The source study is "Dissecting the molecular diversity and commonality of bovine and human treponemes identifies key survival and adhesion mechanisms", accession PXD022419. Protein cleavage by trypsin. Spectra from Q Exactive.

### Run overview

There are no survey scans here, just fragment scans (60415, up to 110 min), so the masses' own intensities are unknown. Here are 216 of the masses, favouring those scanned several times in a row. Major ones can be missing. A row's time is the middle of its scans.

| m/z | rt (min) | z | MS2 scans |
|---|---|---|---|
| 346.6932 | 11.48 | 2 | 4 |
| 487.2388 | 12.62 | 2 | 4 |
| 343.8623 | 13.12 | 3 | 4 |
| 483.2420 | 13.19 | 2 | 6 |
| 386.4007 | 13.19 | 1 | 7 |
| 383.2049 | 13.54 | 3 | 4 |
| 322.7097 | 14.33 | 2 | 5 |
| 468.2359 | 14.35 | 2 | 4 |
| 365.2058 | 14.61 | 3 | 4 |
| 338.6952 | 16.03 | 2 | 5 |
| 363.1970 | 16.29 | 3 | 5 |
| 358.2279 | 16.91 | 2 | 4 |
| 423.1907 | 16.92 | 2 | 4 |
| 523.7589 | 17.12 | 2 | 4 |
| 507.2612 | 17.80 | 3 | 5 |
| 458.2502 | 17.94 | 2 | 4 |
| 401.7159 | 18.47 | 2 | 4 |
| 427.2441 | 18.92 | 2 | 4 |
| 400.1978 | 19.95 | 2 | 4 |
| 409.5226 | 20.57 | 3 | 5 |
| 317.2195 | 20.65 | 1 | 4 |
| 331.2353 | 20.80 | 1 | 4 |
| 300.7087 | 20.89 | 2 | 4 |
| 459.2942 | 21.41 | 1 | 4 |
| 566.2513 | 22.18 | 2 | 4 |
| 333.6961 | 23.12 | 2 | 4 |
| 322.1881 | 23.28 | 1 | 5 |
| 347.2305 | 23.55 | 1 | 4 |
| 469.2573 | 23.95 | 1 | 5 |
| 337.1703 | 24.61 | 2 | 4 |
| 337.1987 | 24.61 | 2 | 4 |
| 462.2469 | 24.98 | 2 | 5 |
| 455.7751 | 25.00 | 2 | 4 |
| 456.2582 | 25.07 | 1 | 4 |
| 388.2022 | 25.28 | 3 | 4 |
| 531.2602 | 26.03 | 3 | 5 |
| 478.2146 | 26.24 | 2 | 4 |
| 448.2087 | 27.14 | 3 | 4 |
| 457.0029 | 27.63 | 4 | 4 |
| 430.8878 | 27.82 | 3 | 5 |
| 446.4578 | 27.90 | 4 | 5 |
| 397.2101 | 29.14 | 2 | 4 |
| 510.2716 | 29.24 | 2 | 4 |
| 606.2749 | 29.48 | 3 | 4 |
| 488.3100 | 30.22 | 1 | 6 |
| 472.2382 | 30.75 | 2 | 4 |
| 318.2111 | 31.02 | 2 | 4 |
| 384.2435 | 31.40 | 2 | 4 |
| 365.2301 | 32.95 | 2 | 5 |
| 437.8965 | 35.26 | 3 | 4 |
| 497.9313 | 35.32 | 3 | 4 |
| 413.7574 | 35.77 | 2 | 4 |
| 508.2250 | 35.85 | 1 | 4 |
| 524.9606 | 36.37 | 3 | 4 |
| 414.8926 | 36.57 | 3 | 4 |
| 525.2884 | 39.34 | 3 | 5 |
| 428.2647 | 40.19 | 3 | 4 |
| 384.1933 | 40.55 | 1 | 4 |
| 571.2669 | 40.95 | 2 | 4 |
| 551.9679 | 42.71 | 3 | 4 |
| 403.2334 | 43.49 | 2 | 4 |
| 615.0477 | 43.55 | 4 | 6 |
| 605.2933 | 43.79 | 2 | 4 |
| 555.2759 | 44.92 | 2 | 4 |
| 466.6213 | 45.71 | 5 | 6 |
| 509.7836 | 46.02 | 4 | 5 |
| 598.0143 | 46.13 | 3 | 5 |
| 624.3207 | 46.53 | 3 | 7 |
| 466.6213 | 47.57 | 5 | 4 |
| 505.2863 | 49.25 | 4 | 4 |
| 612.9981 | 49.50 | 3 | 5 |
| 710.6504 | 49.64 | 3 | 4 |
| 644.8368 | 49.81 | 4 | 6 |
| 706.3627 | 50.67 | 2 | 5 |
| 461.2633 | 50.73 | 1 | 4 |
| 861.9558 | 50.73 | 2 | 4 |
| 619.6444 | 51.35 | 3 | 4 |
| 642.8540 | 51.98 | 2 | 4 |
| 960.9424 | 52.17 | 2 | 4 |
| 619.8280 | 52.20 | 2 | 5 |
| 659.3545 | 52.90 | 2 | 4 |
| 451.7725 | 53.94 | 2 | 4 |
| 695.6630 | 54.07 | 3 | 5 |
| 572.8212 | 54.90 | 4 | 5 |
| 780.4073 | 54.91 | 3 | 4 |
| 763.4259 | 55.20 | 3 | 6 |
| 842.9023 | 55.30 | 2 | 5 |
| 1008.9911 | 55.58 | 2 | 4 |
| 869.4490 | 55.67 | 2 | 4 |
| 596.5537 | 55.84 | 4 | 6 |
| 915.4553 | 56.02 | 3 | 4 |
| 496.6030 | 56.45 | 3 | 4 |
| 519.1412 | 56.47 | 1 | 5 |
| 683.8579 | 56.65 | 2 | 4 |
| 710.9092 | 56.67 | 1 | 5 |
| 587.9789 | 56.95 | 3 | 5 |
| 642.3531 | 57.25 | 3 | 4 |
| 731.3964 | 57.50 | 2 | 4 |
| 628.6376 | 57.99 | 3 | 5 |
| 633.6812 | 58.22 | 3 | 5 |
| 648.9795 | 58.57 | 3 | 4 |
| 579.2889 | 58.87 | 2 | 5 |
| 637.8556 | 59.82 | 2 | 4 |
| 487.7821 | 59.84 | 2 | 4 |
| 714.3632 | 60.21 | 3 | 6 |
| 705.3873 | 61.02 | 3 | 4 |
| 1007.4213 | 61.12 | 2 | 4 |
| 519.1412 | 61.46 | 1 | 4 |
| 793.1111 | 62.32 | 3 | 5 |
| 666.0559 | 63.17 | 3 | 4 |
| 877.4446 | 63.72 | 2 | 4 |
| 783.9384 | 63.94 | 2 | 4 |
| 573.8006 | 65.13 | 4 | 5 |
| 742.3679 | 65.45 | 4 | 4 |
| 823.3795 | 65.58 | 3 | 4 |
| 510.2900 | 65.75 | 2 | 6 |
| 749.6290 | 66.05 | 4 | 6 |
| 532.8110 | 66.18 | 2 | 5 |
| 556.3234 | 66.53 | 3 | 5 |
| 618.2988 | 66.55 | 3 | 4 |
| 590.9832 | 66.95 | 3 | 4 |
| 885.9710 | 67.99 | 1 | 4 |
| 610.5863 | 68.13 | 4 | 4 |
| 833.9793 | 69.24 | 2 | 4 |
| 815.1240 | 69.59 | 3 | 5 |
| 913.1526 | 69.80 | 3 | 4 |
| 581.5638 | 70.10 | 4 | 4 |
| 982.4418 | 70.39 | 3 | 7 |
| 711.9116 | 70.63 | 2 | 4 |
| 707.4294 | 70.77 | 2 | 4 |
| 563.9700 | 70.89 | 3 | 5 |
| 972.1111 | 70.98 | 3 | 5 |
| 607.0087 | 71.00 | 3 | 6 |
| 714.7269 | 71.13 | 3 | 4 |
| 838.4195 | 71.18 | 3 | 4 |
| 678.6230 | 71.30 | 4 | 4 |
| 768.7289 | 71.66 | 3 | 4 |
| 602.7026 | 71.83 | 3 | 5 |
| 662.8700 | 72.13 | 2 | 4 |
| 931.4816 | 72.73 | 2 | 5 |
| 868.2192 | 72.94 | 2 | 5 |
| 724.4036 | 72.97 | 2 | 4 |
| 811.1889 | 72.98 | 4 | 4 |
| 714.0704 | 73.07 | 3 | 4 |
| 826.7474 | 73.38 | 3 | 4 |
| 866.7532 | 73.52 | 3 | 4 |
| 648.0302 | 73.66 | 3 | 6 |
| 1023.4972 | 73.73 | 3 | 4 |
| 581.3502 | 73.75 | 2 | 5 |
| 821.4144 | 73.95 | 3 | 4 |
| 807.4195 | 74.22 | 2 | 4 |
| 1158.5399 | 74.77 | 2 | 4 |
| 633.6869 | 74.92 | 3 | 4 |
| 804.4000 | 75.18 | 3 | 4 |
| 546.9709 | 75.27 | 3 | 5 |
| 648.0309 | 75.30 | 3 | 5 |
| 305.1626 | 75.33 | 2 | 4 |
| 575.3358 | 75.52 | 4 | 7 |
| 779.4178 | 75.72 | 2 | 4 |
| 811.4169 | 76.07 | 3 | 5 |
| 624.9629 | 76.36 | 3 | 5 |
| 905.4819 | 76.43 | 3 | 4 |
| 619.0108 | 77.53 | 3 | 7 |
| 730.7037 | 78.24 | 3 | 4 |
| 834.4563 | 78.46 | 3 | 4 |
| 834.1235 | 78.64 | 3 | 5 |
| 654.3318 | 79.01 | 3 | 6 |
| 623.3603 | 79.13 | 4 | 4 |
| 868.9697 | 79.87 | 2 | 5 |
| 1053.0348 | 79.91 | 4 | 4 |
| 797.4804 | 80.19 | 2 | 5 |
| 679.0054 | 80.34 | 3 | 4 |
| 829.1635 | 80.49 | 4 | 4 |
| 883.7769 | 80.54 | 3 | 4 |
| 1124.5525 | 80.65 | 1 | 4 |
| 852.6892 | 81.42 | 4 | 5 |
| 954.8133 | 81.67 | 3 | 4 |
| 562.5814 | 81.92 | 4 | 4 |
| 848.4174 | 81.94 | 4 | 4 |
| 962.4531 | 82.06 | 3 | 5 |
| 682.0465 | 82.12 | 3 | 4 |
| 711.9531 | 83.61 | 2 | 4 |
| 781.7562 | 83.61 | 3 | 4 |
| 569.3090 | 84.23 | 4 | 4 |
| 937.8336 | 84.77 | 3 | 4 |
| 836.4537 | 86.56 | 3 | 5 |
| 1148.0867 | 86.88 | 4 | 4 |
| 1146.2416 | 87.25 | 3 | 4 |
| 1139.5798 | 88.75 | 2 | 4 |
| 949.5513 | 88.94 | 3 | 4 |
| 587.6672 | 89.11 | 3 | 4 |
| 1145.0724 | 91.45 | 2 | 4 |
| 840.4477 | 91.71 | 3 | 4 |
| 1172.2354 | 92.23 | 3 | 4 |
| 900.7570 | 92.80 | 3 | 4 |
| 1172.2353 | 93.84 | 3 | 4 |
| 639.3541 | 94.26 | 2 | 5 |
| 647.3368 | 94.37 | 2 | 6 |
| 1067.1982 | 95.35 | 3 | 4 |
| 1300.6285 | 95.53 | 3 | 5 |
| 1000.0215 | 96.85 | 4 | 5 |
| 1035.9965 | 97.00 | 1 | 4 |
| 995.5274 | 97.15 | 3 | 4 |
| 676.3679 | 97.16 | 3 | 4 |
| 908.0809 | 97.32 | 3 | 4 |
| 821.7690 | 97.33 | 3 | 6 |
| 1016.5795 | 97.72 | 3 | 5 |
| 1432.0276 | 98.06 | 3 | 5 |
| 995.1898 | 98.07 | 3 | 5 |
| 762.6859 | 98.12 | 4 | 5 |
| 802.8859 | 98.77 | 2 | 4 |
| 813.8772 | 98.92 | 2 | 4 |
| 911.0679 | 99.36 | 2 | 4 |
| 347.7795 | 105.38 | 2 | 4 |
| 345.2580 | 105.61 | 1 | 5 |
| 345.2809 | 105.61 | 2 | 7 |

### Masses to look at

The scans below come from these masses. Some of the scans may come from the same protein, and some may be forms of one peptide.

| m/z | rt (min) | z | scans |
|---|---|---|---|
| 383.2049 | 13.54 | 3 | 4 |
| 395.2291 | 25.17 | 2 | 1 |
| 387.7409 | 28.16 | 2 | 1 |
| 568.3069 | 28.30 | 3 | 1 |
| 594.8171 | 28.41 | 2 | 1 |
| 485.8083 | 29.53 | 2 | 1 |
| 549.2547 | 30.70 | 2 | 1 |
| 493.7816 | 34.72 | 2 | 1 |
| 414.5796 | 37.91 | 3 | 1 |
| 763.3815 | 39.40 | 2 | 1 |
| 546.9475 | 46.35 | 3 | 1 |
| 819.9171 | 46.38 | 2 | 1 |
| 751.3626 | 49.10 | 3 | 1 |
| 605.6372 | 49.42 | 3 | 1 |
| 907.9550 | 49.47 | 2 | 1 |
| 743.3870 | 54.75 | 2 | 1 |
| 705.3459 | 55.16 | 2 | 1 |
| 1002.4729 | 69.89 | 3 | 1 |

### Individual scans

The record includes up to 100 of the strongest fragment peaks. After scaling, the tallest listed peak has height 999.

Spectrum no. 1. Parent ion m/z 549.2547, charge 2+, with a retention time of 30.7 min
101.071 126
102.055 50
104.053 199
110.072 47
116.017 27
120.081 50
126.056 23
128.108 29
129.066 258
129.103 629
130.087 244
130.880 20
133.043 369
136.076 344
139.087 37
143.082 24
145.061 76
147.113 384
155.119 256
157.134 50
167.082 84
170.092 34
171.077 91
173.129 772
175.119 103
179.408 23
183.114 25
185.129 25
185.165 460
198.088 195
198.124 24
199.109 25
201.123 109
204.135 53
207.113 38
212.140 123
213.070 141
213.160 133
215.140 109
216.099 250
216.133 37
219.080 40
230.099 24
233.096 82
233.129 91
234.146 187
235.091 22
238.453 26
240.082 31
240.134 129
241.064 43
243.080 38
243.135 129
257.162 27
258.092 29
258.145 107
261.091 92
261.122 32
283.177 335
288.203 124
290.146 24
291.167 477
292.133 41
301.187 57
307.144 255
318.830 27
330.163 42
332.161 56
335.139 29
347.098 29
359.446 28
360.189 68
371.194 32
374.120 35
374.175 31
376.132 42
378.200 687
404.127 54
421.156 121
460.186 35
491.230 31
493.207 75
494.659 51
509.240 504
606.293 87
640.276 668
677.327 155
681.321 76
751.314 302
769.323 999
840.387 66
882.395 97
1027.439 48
Assigned peaks: {"147.113": "y1", "234.146": "y2", "291.167": "y3", "378.200": "y4", "509.240": "y5", "640.276": "y6", "769.323": "y7", "129.066": "b2", "216.099": "b3", "129.103": "y1-H2O", "130.087": "y1-NH3", "216.133": "y2-H2O", "360.189": "y4-H2O", "491.230": "y5-H2O", "751.314": "y7-H2O", "198.088": "b3-H2O", "101.071": "a2", "145.061": "GS internal", "173.129": "SI-CO internal", "183.114": "SI-H2O internal", "201.123": "SI internal", "215.140": "IE-CO internal", "219.080": "MS internal", "233.096": "EM-CO internal", "240.134": "GSI-H2O internal", "243.080": "EM-H2O internal", "243.135": "IE internal", "258.145": "GSI internal", "261.091": "EM internal", "374.175": "IEM internal", "102.055": "Imm-E", "104.053": "Imm-M"}
Peptide call: AGSIEMMSGSK - confident, 99%
Source protein: HAMP domain-containing protein (FUT82_10275, A0AAE6IU31, Treponema phagedenis)

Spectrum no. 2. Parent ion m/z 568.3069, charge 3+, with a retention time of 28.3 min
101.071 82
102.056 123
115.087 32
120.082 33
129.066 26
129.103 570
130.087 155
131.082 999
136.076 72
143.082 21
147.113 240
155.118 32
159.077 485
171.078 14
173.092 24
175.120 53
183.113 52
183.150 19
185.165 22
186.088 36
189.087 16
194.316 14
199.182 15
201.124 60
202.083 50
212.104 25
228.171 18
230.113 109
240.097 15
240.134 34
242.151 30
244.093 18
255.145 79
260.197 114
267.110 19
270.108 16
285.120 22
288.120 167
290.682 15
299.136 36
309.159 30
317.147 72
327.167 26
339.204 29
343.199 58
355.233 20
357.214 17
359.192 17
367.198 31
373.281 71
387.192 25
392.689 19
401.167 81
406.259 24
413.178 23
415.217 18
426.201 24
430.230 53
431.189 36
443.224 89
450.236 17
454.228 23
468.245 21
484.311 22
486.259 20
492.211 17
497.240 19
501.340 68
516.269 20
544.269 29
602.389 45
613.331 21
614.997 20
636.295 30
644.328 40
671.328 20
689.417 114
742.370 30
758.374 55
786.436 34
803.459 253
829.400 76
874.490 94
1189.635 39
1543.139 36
Assigned peaks: {"147.113": "y1", "260.197": "y2", "373.281": "y3", "501.340": "y4", "602.389": "y5", "689.417": "y6", "803.459": "y7", "874.490": "y8", "159.077": "b2", "288.120": "b3", "387.192": "b4", "644.328": "b6", "758.374": "b7", "829.400": "b8", "129.103": "y1-H2O", "130.087": "y1-NH3", "484.311": "y4-NH3", "786.436": "y7-NH3", "270.108": "b3-H2O", "131.082": "a2", "359.192": "a4", "115.087": "AA-CO internal", "143.082": "AA internal", "171.078": "ST-H2O internal", "186.088": "NA internal", "189.087": "ST internal", "202.083": "NS internal", "212.104": "TQ-H2O internal", "228.171": "VK internal", "230.113": "TQ internal", "242.151": "QL internal", "244.093": "EN internal", "299.136": "STQ-H2O internal", "317.147": "STQ internal", "339.204": "EVK-H2O internal", "343.199": "TQL internal", "355.233": "QLI internal", "357.214": "EVK internal", "430.230": "STQL internal", "431.189": "NSTQ internal", "443.224": "KENA internal", "486.259": "EVKE internal", "101.071": "Imm-Q", "102.056": "Imm-E"}
Peptide call: SAEVKENAANSTQLIK - confident, 99%
Source protein: HAMP domain-containing protein (FUT82_10275, A0AAE6IU31, Treponema phagedenis)

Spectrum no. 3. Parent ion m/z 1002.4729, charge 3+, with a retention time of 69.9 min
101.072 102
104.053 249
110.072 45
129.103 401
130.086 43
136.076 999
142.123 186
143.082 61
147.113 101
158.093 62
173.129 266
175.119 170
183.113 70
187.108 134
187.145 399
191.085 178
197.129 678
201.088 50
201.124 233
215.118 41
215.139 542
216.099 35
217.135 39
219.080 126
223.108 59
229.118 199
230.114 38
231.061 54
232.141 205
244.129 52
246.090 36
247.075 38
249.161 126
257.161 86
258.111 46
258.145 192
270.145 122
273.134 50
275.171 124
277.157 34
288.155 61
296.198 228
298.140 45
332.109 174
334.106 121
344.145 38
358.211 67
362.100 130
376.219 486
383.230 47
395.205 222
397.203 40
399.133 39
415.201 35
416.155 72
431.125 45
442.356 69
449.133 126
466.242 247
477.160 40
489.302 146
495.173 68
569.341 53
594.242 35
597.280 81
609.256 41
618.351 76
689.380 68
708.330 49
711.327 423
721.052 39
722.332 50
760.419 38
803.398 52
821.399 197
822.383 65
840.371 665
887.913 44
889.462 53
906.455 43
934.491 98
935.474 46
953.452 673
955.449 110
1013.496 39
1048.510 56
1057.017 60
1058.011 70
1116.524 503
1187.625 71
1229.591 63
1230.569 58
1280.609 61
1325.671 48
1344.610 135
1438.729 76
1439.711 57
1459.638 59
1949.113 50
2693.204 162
Assigned peaks: {"147.113": "y1", "275.171": "y2", "376.219": "y3", "489.302": "y4", "618.351": "y5", "689.380": "y6", "760.419": "y7", "889.462": "y8", "1187.625": "y11", "1438.729": "y13", "1013.496": "y19^2", "1057.017": "y20^2", "215.139": "b2", "129.103": "y1-H2O", "130.086": "y1-NH3", "257.161": "y2-H2O", "258.145": "y2-NH3", "358.211": "y3-H2O", "1048.510": "y20-NH3^2", "197.129": "b2-H2O", "296.198": "b3-H2O", "383.230": "b4-H2O", "187.145": "a2", "216.099": "SGA internal", "270.145": "TVS-H2O internal", "288.155": "TVS internal", "334.106": "SMD internal", "362.100": "MDD internal", "449.133": "SMDD internal", "101.072": "Imm-Q", "104.053": "Imm-M", "110.072": "Imm-H"}
Peptide call: ITVSMDDMSSGAMQINHAVQEAAEITQK - probable, 90%
Source protein: HAMP domain-containing protein (FUT82_10275, A0AAE6IU31, Treponema phagedenis)
Apparently also in the isolation window: IDSYDKVLGTGMYTDDLYLENMAYGR, charge 3, m/z 1001.80; its peaks: y1 175.119, b2 229.118, y2 232.141, y3 395.205, y4 466.242, b5 594.242, y5 597.280, y6 711.327, b6 722.332, b7 821.399, y7 840.371, b8 934.491, y8 953.452, y10 1229.591

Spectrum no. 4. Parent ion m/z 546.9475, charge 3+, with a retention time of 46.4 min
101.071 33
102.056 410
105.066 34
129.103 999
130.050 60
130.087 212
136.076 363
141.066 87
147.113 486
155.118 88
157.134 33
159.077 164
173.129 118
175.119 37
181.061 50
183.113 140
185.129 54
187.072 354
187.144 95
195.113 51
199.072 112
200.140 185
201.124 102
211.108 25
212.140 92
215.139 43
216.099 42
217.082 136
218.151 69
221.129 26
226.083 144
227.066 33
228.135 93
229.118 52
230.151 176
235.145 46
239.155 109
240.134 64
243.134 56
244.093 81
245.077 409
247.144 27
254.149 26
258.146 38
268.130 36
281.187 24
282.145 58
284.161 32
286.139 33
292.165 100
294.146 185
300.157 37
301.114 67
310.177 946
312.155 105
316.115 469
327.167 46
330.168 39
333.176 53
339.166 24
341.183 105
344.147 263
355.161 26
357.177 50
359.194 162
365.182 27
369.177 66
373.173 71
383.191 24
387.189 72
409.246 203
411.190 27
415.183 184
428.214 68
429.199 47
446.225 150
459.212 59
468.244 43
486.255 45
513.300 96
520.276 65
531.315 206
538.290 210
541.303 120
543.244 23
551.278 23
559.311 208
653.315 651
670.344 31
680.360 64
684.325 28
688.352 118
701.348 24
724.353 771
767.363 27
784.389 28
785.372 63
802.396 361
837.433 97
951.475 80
Assigned peaks: {"147.113": "y1", "310.177": "y2", "409.246": "y3", "538.290": "y4", "653.315": "y5", "724.353": "y6", "837.433": "y7", "951.475": "y8", "230.151": "b2", "359.194": "b3", "446.225": "b4", "559.311": "b5", "688.352": "b6", "802.396": "b7", "551.278": "b10^2", "129.103": "y1-H2O", "130.087": "y1-NH3", "292.165": "y2-H2O", "520.276": "y4-H2O", "212.140": "b2-H2O", "341.183": "b3-H2O", "428.214": "b4-H2O", "429.199": "b4-NH3", "541.303": "b5-H2O", "670.344": "b6-H2O", "784.389": "b7-H2O", "785.372": "b7-NH3", "531.315": "a5", "157.134": "LA-CO internal", "159.077": "AD-CO internal", "173.129": "SI-CO internal", "183.113": "SI-H2O internal", "185.129": "LA internal", "187.072": "AD internal", "199.072": "ES-H2O internal", "200.140": "NL-CO internal", "201.124": "SI internal", "211.108": "EV-H2O internal", "215.139": "IE-CO internal", "216.099": "EN-CO internal", "217.082": "ES internal", "226.083": "EN-H2O internal", "227.066": "DE-H2O internal", "228.135": "NL internal", "229.118": "EV internal", "240.134": "KE-H2O internal", "243.134": "IE internal", "244.093": "EN internal", "245.077": "DE internal", "258.146": "KE internal", "300.157": "LAD internal", "312.155": "ESI-H2O internal", "316.115": "ADE internal", "330.168": "ESI internal", "339.166": "IEN-H2O internal", "344.147": "DEV internal", "357.177": "IEN internal", "415.183": "ADEV internal", "459.212": "ESIE internal", "102.056": "Imm-E", "136.076": "Imm-Y"}
Peptide call: TKESIENLADEVYK - confident, 99%
Source protein: HAMP domain-containing protein (FUT82_10275, A0AAE6IU31, Treponema phagedenis)

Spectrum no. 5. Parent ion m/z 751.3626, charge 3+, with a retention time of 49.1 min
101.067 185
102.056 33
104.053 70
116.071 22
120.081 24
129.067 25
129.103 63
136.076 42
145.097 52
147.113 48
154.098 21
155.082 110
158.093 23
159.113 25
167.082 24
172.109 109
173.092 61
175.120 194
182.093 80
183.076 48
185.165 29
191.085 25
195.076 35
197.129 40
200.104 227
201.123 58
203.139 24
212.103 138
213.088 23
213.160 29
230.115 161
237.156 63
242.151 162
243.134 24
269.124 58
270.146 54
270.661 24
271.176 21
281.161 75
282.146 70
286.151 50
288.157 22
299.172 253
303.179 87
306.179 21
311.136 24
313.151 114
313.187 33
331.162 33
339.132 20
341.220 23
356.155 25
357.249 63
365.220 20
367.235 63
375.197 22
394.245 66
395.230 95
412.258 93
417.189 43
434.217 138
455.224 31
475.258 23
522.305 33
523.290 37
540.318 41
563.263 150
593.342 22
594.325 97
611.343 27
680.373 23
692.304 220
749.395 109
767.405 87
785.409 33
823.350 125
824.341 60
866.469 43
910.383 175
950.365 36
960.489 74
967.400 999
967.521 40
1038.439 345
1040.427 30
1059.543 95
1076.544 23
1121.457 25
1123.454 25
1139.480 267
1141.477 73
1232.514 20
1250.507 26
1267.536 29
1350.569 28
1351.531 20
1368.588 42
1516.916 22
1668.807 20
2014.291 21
Assigned peaks: {"175.120": "y1", "303.179": "y2", "434.217": "y3", "563.263": "y4", "692.304": "y5", "823.350": "y6", "910.383": "y7", "967.400": "y8", "1038.439": "y9", "1139.480": "y10", "1267.536": "y11", "1368.588": "y12", "200.104": "b2", "299.172": "b3", "412.258": "b4", "540.318": "b5", "611.343": "b6", "785.409": "b8", "158.093": "y1-NH3", "286.151": "y2-NH3", "417.189": "y3-NH3", "950.365": "y8-NH3", "1121.457": "y10-H2O", "1250.507": "y11-NH3", "1350.569": "y12-H2O", "182.093": "b2-H2O", "183.076": "b2-NH3", "281.161": "b3-H2O", "282.146": "b3-NH3", "394.245": "b4-H2O", "395.230": "b4-NH3", "522.305": "b5-H2O", "523.290": "b5-NH3", "593.342": "b6-H2O", "594.325": "b6-NH3", "680.373": "b7-H2O", "767.405": "b8-H2O", "866.469": "b9-H2O", "967.521": "b10-H2O", "172.109": "a2", "271.176": "a3", "129.067": "AG internal", "145.097": "TA-CO internal", "155.082": "TA-H2O internal", "173.092": "TA internal", "185.165": "VL-CO internal", "201.123": "VT internal", "212.103": "TQ-H2O internal", "213.160": "VL internal", "230.115": "TQ internal", "242.151": "LQ internal", "270.146": "SVT-H2O internal", "288.157": "SVT internal", "313.151": "TQT-H2O internal", "313.187": "LQA internal", "331.162": "TQT internal", "341.220": "VLQ internal", "102.056": "Imm-E", "104.053": "Imm-M"}
Peptide call: QAVLQASSVTQTAGSMEQ[Deamidated]MQR - confident, 99%
Source protein: HAMP domain-containing protein (FUT82_10275, A0AAE6IU31, Treponema phagedenis)

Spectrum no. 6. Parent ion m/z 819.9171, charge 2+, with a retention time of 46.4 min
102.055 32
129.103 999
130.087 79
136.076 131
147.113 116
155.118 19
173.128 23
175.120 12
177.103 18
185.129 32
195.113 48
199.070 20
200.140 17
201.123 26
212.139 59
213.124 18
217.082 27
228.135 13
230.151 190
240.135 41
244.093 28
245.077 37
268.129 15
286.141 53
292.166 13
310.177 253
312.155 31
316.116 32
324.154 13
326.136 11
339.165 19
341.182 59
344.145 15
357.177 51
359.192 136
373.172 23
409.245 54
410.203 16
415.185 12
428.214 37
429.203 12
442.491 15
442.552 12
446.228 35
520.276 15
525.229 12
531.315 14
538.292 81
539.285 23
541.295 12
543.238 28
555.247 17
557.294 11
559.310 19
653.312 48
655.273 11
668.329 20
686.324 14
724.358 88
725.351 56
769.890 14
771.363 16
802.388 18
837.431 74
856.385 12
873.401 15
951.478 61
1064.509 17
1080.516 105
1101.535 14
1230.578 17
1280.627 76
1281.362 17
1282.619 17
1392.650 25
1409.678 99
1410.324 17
Same neutral mass as scan 4, at another charge and at about the same time. Recurring here: scan 4's y1, y2, y3, y4, y5, y6, y7 and y8.
Assigned peaks: {"147.113": "y1", "310.177": "y2", "409.245": "y3", "538.292": "y4", "653.312": "y5", "724.358": "y6", "837.431": "y7", "951.478": "y8", "1080.516": "y9", "1280.627": "y11", "1409.678": "y12", "230.151": "b2", "359.192": "b3", "446.228": "b4", "559.310": "b5", "802.388": "b7", "1101.535": "b10", "1230.578": "b11", "129.103": "y1-H2O", "130.087": "y1-NH3", "292.166": "y2-H2O", "520.276": "y4-H2O", "1392.650": "y12-NH3", "212.139": "b2-H2O", "213.124": "b2-NH3", "341.182": "b3-H2O", "428.214": "b4-H2O", "429.203": "b4-NH3", "541.295": "b5-H2O", "531.315": "a5", "173.128": "SI-CO internal", "185.129": "LA internal", "199.070": "ES-H2O internal", "200.140": "NL-CO internal", "201.123": "SI internal", "217.082": "ES internal", "228.135": "NL internal", "244.093": "EN internal", "245.077": "DE internal", "316.116": "ADE internal", "326.136": "DEV-H2O internal", "339.165": "IEN-H2O internal", "344.145": "DEV internal", "357.177": "IEN internal", "415.185": "ADEV internal", "102.055": "Imm-E", "136.076": "Imm-Y"}
Peptide call: TKESIENLADEVYK - confident, 99%
Source protein: HAMP domain-containing protein (FUT82_10275, A0AAE6IU31, Treponema phagedenis)

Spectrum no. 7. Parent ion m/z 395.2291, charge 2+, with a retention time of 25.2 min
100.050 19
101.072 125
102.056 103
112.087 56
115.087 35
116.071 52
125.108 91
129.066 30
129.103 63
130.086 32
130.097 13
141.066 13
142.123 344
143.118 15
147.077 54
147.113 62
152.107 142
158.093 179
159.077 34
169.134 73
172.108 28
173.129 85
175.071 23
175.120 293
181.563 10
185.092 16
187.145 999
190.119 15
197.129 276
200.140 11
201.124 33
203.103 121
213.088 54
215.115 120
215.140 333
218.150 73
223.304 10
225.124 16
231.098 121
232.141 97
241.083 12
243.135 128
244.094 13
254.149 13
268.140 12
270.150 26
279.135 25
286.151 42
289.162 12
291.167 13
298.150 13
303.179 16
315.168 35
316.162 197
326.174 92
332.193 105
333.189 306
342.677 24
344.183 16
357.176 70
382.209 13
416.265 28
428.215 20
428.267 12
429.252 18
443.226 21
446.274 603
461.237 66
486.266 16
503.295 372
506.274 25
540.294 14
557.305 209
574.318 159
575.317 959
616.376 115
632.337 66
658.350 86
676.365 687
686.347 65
Assigned peaks: {"175.120": "y1", "232.141": "y2", "333.189": "y3", "446.274": "y4", "575.317": "y5", "676.365": "y6", "215.140": "b2", "344.183": "b3", "158.093": "y1-NH3", "215.115": "y2-NH3", "316.162": "y3-NH3", "428.267": "y4-H2O", "557.305": "y5-H2O", "658.350": "y6-H2O", "197.129": "b2-H2O", "326.174": "b3-H2O", "187.145": "a2", "141.066": "TG-H2O internal", "159.077": "TG internal", "203.103": "TE-CO internal", "213.088": "TE-H2O internal", "225.124": "EL-H2O internal", "231.098": "TE internal", "243.135": "EL internal", "102.056": "Imm-E", "112.087": "Imm-R-NH3"}
Peptide call: LTELTGR - confident, 99%
Source protein: HAMP domain-containing protein (FUT82_10275, A0AAE6IU31, Treponema phagedenis)

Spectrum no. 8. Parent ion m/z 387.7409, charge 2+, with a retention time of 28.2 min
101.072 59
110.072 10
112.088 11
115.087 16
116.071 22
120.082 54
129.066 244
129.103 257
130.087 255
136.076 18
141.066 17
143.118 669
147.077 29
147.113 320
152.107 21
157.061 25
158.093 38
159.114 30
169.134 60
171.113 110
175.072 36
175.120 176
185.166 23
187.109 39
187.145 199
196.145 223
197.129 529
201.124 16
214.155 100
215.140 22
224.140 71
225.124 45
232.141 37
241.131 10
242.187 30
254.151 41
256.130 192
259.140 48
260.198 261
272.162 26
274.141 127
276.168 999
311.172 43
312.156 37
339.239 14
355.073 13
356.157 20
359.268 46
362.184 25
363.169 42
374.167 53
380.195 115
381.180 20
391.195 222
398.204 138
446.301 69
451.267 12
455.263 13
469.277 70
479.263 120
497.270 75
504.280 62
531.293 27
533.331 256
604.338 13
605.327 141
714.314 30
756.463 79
Assigned peaks: {"147.113": "y1", "260.198": "y2", "359.268": "y3", "446.301": "y4", "533.331": "y5", "129.103": "y1-H2O", "130.087": "y1-NH3", "242.187": "y2-H2O", "215.140": "y4-NH3^2", "224.140": "b2-H2O", "225.124": "b2-NH3", "311.172": "b3-H2O", "312.156": "b3-NH3", "398.204": "b4-H2O", "497.270": "b5-H2O", "101.072": "a1", "214.155": "a2", "256.130": "SSV-H2O internal", "274.141": "SSV internal"}
Peptide call: QISSVLK - confident, 99%
Source protein: HAMP domain-containing protein (FUT82_10275, A0AAE6IU31, Treponema phagedenis)

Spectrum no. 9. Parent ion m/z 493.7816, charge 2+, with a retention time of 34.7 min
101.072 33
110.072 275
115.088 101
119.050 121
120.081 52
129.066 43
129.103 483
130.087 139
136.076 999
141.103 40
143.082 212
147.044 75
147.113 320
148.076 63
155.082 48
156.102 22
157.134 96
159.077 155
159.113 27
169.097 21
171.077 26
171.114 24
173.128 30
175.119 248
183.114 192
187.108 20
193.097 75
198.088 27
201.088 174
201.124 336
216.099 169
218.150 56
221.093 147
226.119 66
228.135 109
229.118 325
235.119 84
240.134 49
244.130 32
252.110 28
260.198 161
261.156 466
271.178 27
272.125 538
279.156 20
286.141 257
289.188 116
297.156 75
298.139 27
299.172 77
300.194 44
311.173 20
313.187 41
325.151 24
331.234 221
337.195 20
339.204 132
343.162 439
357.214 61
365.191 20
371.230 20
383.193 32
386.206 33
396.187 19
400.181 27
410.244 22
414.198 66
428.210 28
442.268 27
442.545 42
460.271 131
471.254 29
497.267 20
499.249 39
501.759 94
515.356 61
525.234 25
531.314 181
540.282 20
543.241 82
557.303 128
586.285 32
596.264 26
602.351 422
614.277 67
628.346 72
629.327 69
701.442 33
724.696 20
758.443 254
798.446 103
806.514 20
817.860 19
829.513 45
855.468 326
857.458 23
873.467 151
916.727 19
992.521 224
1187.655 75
Assigned peaks: {"147.113": "y1", "260.198": "y2", "331.234": "y3", "531.314": "y5", "602.351": "y6", "758.443": "y8", "873.467": "y9", "229.118": "b2", "286.141": "b3", "129.103": "y1-H2O", "130.087": "y1-NH3", "442.268": "y4-H2O", "201.124": "a2", "228.135": "GVA internal", "272.125": "DGV internal", "299.172": "GVAA internal", "343.162": "DGVA internal"}
Peptide call: IDGVAAEAIK - confident, 99%
Source protein: HAMP domain-containing protein (FUT82_10275, A0AAE6IU31, Treponema phagedenis)
Apparently also in the isolation window: YGAPPHGGIAPGLDR, charge 3, m/z 493.26; its peaks: y1 175.119, b2 221.093, y5 557.303, y6 628.346, y8 798.446, y9 855.468

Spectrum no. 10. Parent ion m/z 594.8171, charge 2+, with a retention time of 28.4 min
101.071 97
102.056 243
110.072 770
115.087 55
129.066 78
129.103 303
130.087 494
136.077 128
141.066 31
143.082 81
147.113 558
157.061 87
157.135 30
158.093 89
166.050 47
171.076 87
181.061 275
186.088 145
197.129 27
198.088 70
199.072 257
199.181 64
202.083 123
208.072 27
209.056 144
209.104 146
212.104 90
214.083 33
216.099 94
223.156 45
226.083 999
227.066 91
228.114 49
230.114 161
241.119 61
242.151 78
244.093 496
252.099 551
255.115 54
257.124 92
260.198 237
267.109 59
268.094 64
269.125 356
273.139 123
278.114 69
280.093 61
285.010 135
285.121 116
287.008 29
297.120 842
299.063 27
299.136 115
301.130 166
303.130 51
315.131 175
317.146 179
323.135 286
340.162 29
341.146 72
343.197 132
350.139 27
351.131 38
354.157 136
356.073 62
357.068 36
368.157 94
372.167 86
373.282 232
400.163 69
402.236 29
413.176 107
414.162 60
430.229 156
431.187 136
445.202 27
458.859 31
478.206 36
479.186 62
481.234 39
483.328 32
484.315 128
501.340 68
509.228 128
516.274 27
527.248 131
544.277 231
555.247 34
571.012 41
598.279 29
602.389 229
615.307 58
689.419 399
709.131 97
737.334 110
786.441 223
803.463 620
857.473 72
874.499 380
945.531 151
Compared with scan 2, the neutral mass is about 514.28 Da lighter. Shared peaks include that scan's y1, y2, y3, y4, y5, y6, y7 and y8. Shifted by that mass: that scan's b7 to 244.093 (b2 here).
Assigned peaks: {"147.113": "y1", "260.198": "y2", "373.282": "y3", "501.340": "y4", "602.389": "y5", "689.419": "y6", "803.463": "y7", "402.236": "y7^2", "874.499": "y8", "945.531": "y9", "244.093": "b2", "315.131": "b3", "129.103": "y1-H2O", "130.087": "y1-NH3", "483.328": "y4-H2O", "484.315": "y4-NH3", "786.441": "y7-NH3", "857.473": "y8-NH3", "226.083": "b2-H2O", "227.066": "b2-NH3", "297.120": "b3-H2O", "368.157": "b4-H2O", "102.056": "a1", "216.099": "a2", "115.087": "AA-CO internal", "143.082": "AA internal", "158.093": "NA-CO internal", "186.088": "NA internal", "202.083": "NS internal", "212.104": "TQ-H2O internal", "230.114": "TQ internal", "242.151": "QL internal", "257.124": "NAA internal", "285.121": "NST-H2O internal", "299.136": "STQ-H2O internal", "303.130": "NST internal", "317.146": "STQ internal", "343.197": "TQL internal", "430.229": "STQL internal", "431.187": "NSTQ internal", "101.071": "Imm-Q"}
Peptide call: ENAANSTQLIK - confident, 99%
Source protein: HAMP domain-containing protein (FUT82_10275, A0AAE6IU31, Treponema phagedenis)

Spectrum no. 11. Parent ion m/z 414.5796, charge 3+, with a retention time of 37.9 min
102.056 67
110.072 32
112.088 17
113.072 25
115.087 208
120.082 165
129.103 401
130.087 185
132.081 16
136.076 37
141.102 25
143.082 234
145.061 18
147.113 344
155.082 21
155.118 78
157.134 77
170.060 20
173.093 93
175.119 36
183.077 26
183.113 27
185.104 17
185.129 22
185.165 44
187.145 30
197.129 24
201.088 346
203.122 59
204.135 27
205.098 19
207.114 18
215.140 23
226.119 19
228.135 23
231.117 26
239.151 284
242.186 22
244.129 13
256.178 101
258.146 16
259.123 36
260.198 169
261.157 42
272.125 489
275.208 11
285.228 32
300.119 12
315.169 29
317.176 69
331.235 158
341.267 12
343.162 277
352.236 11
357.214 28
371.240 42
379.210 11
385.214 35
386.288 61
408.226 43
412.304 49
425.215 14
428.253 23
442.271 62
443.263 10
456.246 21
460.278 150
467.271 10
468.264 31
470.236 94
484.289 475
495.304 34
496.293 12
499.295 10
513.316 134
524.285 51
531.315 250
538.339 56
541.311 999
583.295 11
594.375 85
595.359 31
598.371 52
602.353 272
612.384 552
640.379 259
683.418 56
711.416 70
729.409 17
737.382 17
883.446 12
Relative to scan 9, the neutral mass is about 255.17 Da heavier. The peaks in common include scan 9's y1, y2, y3, y5 and y6. Shifted by that mass: scan 9's b2 to 484.289 (b4 here), b3 to 541.311 (b5 here).
Assigned peaks: {"147.113": "y1", "260.198": "y2", "331.235": "y3", "460.278": "y4", "531.315": "y5", "602.353": "y6", "256.178": "b2", "484.289": "b4", "541.311": "b5", "640.379": "b6", "711.416": "b7", "129.103": "y1-H2O", "130.087": "y1-NH3", "242.186": "y2-H2O", "442.271": "y4-H2O", "239.151": "b2-NH3", "352.236": "b3-NH3", "524.285": "b5-NH3", "341.267": "a3", "513.316": "a5", "612.384": "a6", "683.418": "a7", "115.087": "AA-CO internal", "143.082": "AA internal", "157.134": "AI-CO internal", "173.093": "AE-CO internal", "183.077": "AE-H2O internal", "185.129": "AI internal", "201.088": "AE internal", "228.135": "GVA internal", "272.125": "DGV internal", "343.162": "DGVA internal", "102.056": "Imm-E", "112.088": "Imm-R-NH3"}
Peptide call: VRIDGVAAEAIK - confident, 99%
Source protein: HAMP domain-containing protein (FUT82_10275, A0AAE6IU31, Treponema phagedenis)

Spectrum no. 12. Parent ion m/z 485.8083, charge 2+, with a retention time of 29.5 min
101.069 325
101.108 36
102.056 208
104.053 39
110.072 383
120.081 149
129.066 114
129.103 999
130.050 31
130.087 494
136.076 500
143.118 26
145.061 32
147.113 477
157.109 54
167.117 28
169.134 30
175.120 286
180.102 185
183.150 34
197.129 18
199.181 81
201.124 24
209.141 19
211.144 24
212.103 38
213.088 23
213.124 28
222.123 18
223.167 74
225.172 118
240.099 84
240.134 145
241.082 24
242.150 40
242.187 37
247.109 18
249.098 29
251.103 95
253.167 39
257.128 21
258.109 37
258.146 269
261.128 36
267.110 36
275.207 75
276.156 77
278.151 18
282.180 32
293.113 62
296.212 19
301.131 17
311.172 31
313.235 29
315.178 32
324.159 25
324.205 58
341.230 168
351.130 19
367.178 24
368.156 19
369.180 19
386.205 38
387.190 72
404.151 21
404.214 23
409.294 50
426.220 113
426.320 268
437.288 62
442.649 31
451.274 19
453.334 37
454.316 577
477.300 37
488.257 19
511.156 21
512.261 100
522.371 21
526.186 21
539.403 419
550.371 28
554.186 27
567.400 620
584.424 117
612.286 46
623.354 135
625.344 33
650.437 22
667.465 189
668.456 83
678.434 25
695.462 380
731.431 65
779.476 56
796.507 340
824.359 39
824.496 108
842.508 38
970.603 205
Assigned peaks: {"147.113": "y1", "276.156": "y2", "404.214": "y3", "341.230": "b3", "454.316": "b4", "567.400": "b5", "695.462": "b6", "824.496": "b7", "129.103": "y1-H2O", "130.087": "y1-NH3", "258.146": "y2-H2O", "386.205": "y3-H2O", "387.190": "y3-NH3", "253.167": "b2-NH3", "324.205": "b3-NH3", "437.288": "b4-NH3", "550.371": "b5-NH3", "678.434": "b6-NH3", "313.235": "a3", "426.320": "a4", "539.403": "a5", "667.465": "a6", "796.507": "a7", "477.300": "prec-NH3^2", "970.603": "prec", "101.108": "Imm-K", "102.056": "Imm-E"}
Peptide call: RIAILQEK - confident, 99%
Source protein: HAMP domain-containing protein (FUT82_10275, A0AAE6IU31, Treponema phagedenis)

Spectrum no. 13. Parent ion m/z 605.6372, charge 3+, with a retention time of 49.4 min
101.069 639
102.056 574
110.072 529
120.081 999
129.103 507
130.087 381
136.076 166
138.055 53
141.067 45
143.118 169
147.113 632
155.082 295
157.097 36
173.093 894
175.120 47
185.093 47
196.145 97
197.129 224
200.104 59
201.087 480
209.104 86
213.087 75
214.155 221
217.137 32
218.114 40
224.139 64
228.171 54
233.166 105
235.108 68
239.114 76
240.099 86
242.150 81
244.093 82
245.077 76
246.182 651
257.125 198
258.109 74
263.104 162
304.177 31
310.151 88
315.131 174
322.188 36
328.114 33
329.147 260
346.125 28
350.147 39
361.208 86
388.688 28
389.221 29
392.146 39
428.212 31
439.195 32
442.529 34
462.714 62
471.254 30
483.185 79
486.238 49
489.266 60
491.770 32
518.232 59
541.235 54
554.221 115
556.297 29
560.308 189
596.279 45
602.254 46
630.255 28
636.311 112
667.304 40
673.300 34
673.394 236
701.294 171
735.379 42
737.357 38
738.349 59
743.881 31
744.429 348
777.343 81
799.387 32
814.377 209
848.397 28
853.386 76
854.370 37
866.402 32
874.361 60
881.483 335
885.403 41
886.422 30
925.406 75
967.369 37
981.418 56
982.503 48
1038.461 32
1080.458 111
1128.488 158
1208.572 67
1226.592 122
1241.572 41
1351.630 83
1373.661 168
Assigned peaks: {"147.113": "y1", "246.182": "y2", "361.208": "y3", "489.266": "y4", "560.308": "y5", "673.394": "y6", "744.429": "y7", "881.483": "y8", "491.770": "y9^2", "556.297": "y10^2", "1226.592": "y11", "1373.661": "y12", "743.881": "y13^2", "201.087": "b2", "329.147": "b3", "129.103": "y1-H2O", "130.087": "y1-NH3", "228.171": "y2-H2O", "471.254": "y4-H2O", "1208.572": "y11-H2O", "735.379": "y13-NH3^2", "799.387": "y14-NH3^2", "173.093": "a2", "200.104": "AQ internal", "209.104": "HA internal", "214.155": "QL-CO internal", "235.108": "FD-CO internal", "239.114": "TH internal", "240.099": "EQ-H2O internal", "242.150": "QL internal", "244.093": "QD internal", "245.077": "DE internal", "258.109": "EQ internal", "263.104": "FD internal", "310.151": "THA internal", "315.131": "AQD internal", "322.188": "HAL internal", "328.114": "DET-H2O internal", "346.125": "DET internal", "389.221": "QLF internal", "392.146": "FDE internal", "428.212": "LAQD internal", "439.195": "ETHA internal", "483.185": "DETH internal", "102.056": "Imm-E", "110.072": "Imm-H", "120.081": "Imm-F"}
Peptide call: AEQLFDETHALAQDVK - confident, 99%
Source protein: HAMP domain-containing protein (FUT82_10275, A0AAE6IU31, Treponema phagedenis)

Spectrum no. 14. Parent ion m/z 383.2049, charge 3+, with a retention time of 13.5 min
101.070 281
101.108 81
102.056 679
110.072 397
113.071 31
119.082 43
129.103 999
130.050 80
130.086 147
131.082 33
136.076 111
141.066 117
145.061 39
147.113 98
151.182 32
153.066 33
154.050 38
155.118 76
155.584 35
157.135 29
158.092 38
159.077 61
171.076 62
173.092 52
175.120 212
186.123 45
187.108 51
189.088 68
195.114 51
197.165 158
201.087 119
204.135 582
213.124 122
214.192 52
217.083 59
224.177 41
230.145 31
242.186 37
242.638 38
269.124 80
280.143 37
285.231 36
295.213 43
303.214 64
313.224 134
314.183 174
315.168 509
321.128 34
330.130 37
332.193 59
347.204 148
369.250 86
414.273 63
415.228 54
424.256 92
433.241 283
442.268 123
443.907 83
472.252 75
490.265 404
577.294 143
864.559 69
Assigned peaks: {"147.113": "y1", "204.135": "y2", "332.193": "y3", "433.241": "y4", "490.265": "y5", "577.294": "y6", "242.186": "b2", "313.224": "b3", "442.268": "b4", "129.103": "y1-H2O", "130.086": "y1-NH3", "186.123": "y2-H2O", "187.108": "y2-NH3", "314.183": "y3-H2O", "315.168": "y3-NH3", "415.228": "y4-H2O", "472.252": "y5-H2O", "280.143": "y6-H2O^2", "224.177": "b2-H2O", "295.213": "b3-H2O", "424.256": "b4-H2O", "213.124": "b4-NH3^2", "101.108": "a1", "214.192": "a2", "285.231": "a3", "414.273": "a4", "330.130": "AEE internal", "101.070": "Imm-Q", "102.056": "Imm-E"}
Peptide call: KLAEESGTQGK - confident, 98%
Source protein: HAMP domain-containing protein (FUT82_10275, A0AAE6IU31, Treponema phagedenis)

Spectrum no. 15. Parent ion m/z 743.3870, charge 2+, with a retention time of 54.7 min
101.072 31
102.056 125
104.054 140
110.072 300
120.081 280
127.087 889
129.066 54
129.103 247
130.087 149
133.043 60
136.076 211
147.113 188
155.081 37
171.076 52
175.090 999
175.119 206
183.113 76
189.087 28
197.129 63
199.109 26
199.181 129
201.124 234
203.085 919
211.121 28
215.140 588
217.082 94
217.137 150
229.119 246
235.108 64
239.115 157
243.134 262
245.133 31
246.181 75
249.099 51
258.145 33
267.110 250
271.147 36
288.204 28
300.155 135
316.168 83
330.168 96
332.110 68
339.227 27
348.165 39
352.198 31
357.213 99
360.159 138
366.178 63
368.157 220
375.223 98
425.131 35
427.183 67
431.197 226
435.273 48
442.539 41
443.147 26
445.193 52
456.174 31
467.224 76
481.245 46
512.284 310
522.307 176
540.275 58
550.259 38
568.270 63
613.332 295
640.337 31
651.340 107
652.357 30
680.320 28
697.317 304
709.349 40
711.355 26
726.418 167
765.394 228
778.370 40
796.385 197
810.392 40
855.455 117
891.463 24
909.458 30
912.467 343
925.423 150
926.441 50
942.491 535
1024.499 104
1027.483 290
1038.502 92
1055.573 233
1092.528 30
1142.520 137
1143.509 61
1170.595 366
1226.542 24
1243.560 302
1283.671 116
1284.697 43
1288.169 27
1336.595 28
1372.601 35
Assigned peaks: {"147.113": "y1", "246.181": "y2", "375.223": "y3", "512.284": "y4", "613.332": "y5", "726.418": "y6", "855.455": "y7", "942.491": "y8", "1055.573": "y9", "1170.595": "y10", "1283.671": "y11", "203.085": "b2", "316.168": "b3", "431.197": "b4", "129.103": "y1-H2O", "130.087": "y1-NH3", "357.213": "y3-H2O", "175.090": "a2", "330.168": "ISE internal", "348.165": "HEV-H2O internal", "352.198": "ITH internal", "360.159": "MID internal", "366.178": "HEV internal", "368.157": "THE internal", "445.193": "DISE internal", "467.224": "THEV internal", "481.245": "EITH internal", "102.056": "Imm-E", "104.054": "Imm-M", "110.072": "Imm-H"}
Peptide call: AMIDISEITHEVK - confident, 99%
Source protein: HAMP domain-containing protein (FUT82_10275, A0AAE6IU31, Treponema phagedenis)
Apparently also in the isolation window: LETDDFNESFIR, charge 2, m/z 743.35; its peaks: y1 175.119, b2 243.134, y2 288.204, y3 435.273, y4 522.307, y6 765.394, y8 1027.483, y10 1243.560, y11 1372.601

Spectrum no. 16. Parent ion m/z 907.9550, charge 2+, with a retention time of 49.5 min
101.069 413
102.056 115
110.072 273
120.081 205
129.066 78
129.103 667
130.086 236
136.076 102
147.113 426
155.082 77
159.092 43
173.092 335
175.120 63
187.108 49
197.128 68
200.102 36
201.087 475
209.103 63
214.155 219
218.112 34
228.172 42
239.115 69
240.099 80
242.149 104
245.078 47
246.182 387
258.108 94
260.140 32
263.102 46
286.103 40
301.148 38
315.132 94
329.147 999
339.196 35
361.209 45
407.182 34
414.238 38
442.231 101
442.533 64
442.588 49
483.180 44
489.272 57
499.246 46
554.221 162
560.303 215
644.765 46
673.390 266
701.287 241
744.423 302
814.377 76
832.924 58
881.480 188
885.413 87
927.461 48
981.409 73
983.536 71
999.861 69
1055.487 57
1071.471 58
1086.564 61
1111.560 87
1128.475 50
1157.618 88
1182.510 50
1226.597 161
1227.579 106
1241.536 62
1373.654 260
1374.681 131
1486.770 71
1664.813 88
Same neutral mass as scan 13, at another charge and at about the same time. The peaks in common include that scan's y3, y4, y5, y6, y7, y8, y11 and y12.
Assigned peaks: {"147.113": "y1", "246.182": "y2", "361.209": "y3", "489.272": "y4", "560.303": "y5", "673.390": "y6", "744.423": "y7", "881.480": "y8", "1111.560": "y10", "1226.597": "y11", "1373.654": "y12", "1486.770": "y13", "201.087": "b2", "329.147": "b3", "442.231": "b4", "1071.471": "b9", "129.103": "y1-H2O", "130.086": "y1-NH3", "228.172": "y2-H2O", "173.092": "a2", "301.148": "a3", "414.238": "a4", "200.102": "AQ internal", "209.103": "HA internal", "214.155": "QL-CO internal", "239.115": "TH internal", "240.099": "EQ-H2O internal", "242.149": "QL internal", "245.078": "DE internal", "258.108": "EQ internal", "263.102": "FD internal", "315.132": "AQD internal", "102.056": "Imm-E", "110.072": "Imm-H", "120.081": "Imm-F"}
Peptide call: AEQLFDETHALAQDVK - confident, 99%
Source protein: HAMP domain-containing protein (FUT82_10275, A0AAE6IU31, Treponema phagedenis)

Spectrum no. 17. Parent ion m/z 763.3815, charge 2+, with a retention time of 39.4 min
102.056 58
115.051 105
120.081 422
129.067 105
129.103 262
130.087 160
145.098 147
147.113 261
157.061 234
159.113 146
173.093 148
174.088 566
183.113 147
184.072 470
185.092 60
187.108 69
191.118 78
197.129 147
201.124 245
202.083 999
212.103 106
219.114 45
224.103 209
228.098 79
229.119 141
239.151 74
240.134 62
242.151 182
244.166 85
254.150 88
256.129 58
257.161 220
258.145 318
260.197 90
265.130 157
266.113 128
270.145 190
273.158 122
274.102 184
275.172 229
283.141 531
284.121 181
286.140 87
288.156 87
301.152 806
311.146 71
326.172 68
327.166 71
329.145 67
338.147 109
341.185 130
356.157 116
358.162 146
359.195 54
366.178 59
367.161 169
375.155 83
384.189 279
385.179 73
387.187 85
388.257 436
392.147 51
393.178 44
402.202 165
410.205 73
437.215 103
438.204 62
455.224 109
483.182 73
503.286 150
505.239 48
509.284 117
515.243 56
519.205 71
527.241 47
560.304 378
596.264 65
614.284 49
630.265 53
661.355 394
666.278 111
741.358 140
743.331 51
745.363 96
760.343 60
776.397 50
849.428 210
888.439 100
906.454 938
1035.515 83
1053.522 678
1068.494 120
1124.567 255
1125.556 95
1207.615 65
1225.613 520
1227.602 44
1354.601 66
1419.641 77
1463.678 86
Assigned peaks: {"147.113": "y1", "275.172": "y2", "388.257": "y3", "503.286": "y4", "560.304": "y5", "661.355": "y6", "849.428": "y8", "906.454": "y9", "1053.522": "y10", "1124.567": "y11", "1225.613": "y12", "202.083": "b2", "301.152": "b3", "402.202": "b4", "129.103": "y1-H2O", "130.087": "y1-NH3", "257.161": "y2-H2O", "258.145": "y2-NH3", "888.439": "y9-H2O", "1035.515": "y10-H2O", "1207.615": "y12-H2O", "184.072": "b2-H2O", "283.141": "b3-H2O", "284.121": "b3-NH3", "384.189": "b4-H2O", "385.179": "b4-NH3", "455.224": "b5-H2O", "174.088": "a2", "273.158": "a3", "145.098": "TA-CO internal", "159.113": "SV-CO internal", "173.093": "TA internal", "183.113": "VT-H2O internal", "187.108": "SV internal", "191.118": "AF-CO internal", "201.124": "VT internal", "219.114": "AF internal", "229.119": "DL internal", "242.151": "LQ internal", "270.145": "SVT-H2O internal", "274.102": "TGD internal", "286.140": "GDL internal", "288.156": "SVT internal", "359.195": "SVTA internal", "375.155": "TTGD internal", "387.187": "TGDL internal", "393.178": "FGST internal", "120.081": "Imm-F"}
Peptide call: NSVTAFGSTTGDLQK - confident, 99%
Source protein: HAMP domain-containing protein (FUT82_10275, A0AAE6IU31, Treponema phagedenis)

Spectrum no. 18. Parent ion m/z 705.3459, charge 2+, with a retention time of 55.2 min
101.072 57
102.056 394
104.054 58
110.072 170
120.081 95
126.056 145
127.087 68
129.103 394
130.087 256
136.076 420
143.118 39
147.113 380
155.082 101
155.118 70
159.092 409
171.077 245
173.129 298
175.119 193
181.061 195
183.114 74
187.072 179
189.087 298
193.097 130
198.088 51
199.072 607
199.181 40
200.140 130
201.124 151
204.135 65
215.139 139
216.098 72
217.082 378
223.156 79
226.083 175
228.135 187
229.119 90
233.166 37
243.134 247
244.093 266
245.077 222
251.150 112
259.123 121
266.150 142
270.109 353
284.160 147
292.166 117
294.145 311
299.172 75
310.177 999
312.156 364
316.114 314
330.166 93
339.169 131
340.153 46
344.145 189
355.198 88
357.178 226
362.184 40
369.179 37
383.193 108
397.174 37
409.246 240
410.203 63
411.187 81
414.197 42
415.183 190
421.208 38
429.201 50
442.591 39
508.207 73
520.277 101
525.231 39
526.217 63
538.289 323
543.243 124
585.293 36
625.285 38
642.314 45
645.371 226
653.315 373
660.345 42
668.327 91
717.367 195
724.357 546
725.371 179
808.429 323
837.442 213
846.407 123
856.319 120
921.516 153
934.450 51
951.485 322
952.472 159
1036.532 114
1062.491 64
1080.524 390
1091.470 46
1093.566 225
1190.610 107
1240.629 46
Against scan 6, this peptide measures about 229.14 Da lighter. Shared peaks include scan 6's y2, y3, y4, y5, y6, y7, y8 and y9. Moved by the same mass: that scan's b4 to 217.082 (b2 here), b5 to 330.166 (b3 here).
Assigned peaks: {"147.113": "y1", "310.177": "y2", "409.246": "y3", "538.289": "y4", "653.315": "y5", "724.357": "y6", "837.442": "y7", "951.485": "y8", "1080.524": "y9", "217.082": "b2", "330.166": "b3", "129.103": "y1-H2O", "130.087": "y1-NH3", "292.166": "y2-H2O", "520.277": "y4-H2O", "934.450": "y8-NH3", "199.072": "b2-H2O", "312.156": "b3-H2O", "668.327": "b6-H2O", "102.056": "a1", "189.087": "a2", "299.172": "NLA internal", "316.114": "ADE internal", "339.169": "IEN-H2O internal", "344.145": "DEV internal", "357.178": "IEN internal", "414.197": "NLAD internal", "415.183": "ADEV internal", "429.201": "LADE internal", "136.076": "Imm-Y"}
Peptide call: ESIENLADEVYK - confident, 99%
Source protein: HAMP domain-containing protein (FUT82_10275, A0AAE6IU31, Treponema phagedenis)
Apparently also in the isolation window: GYPGDLYSQLAAR, charge 2, m/z 705.86; its peaks: y1 175.119, y6 645.371, y7 808.429, y8 921.516, y10 1093.566

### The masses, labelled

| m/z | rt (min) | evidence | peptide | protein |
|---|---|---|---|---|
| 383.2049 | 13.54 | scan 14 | KLAEESGTQGK | HAMP domain-containing protein (A0AAE6IU31) |
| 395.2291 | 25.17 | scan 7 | LTELTGR | HAMP domain-containing protein (A0AAE6IU31) |
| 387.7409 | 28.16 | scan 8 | QISSVLK | HAMP domain-containing protein (A0AAE6IU31) |
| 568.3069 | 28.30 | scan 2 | SAEVKENAANSTQLIK | HAMP domain-containing protein (A0AAE6IU31) |
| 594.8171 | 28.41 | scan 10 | ENAANSTQLIK | HAMP domain-containing protein (A0AAE6IU31) |
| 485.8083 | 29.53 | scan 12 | RIAILQEK | HAMP domain-containing protein (A0AAE6IU31) |
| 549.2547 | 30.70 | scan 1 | AGSIEMMSGSK | HAMP domain-containing protein (A0AAE6IU31) |
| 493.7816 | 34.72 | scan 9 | IDGVAAEAIK | HAMP domain-containing protein (A0AAE6IU31) |
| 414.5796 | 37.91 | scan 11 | VRIDGVAAEAIK | HAMP domain-containing protein (A0AAE6IU31) |
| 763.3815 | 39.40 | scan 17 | NSVTAFGSTTGDLQK | HAMP domain-containing protein (A0AAE6IU31) |
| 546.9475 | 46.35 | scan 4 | TKESIENLADEVYK | HAMP domain-containing protein (A0AAE6IU31) |
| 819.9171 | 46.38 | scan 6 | TKESIENLADEVYK | HAMP domain-containing protein (A0AAE6IU31) |
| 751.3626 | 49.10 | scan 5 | QAVLQASSVTQTAGSMEQ[Deamidated]MQR | HAMP domain-containing protein (A0AAE6IU31) |
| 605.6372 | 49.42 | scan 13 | AEQLFDETHALAQDVK | HAMP domain-containing protein (A0AAE6IU31) |
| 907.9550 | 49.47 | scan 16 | AEQLFDETHALAQDVK | HAMP domain-containing protein (A0AAE6IU31) |
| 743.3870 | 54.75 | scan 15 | AMIDISEITHEVK | HAMP domain-containing protein (A0AAE6IU31) |
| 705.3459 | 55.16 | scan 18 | ESIENLADEVYK | HAMP domain-containing protein (A0AAE6IU31) |
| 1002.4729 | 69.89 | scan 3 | ITVSMDDMSSGAMQINHAVQEAAEITQK | HAMP domain-containing protein (A0AAE6IU31) |

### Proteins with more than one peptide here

- Scans 1, 2, 3, 4, 5, 6, 7, 8, 9, 10, 11, 12, 13, 14, 15, 16, 17 and 18: 16 peptides of HAMP domain-containing protein (FUT82_10275, A0AAE6IU31, Treponema phagedenis). These scans cover residues 371-385, 414-434, 477-500, 553-570, 574-601, 624-647 and 656-704 of its 707 residues.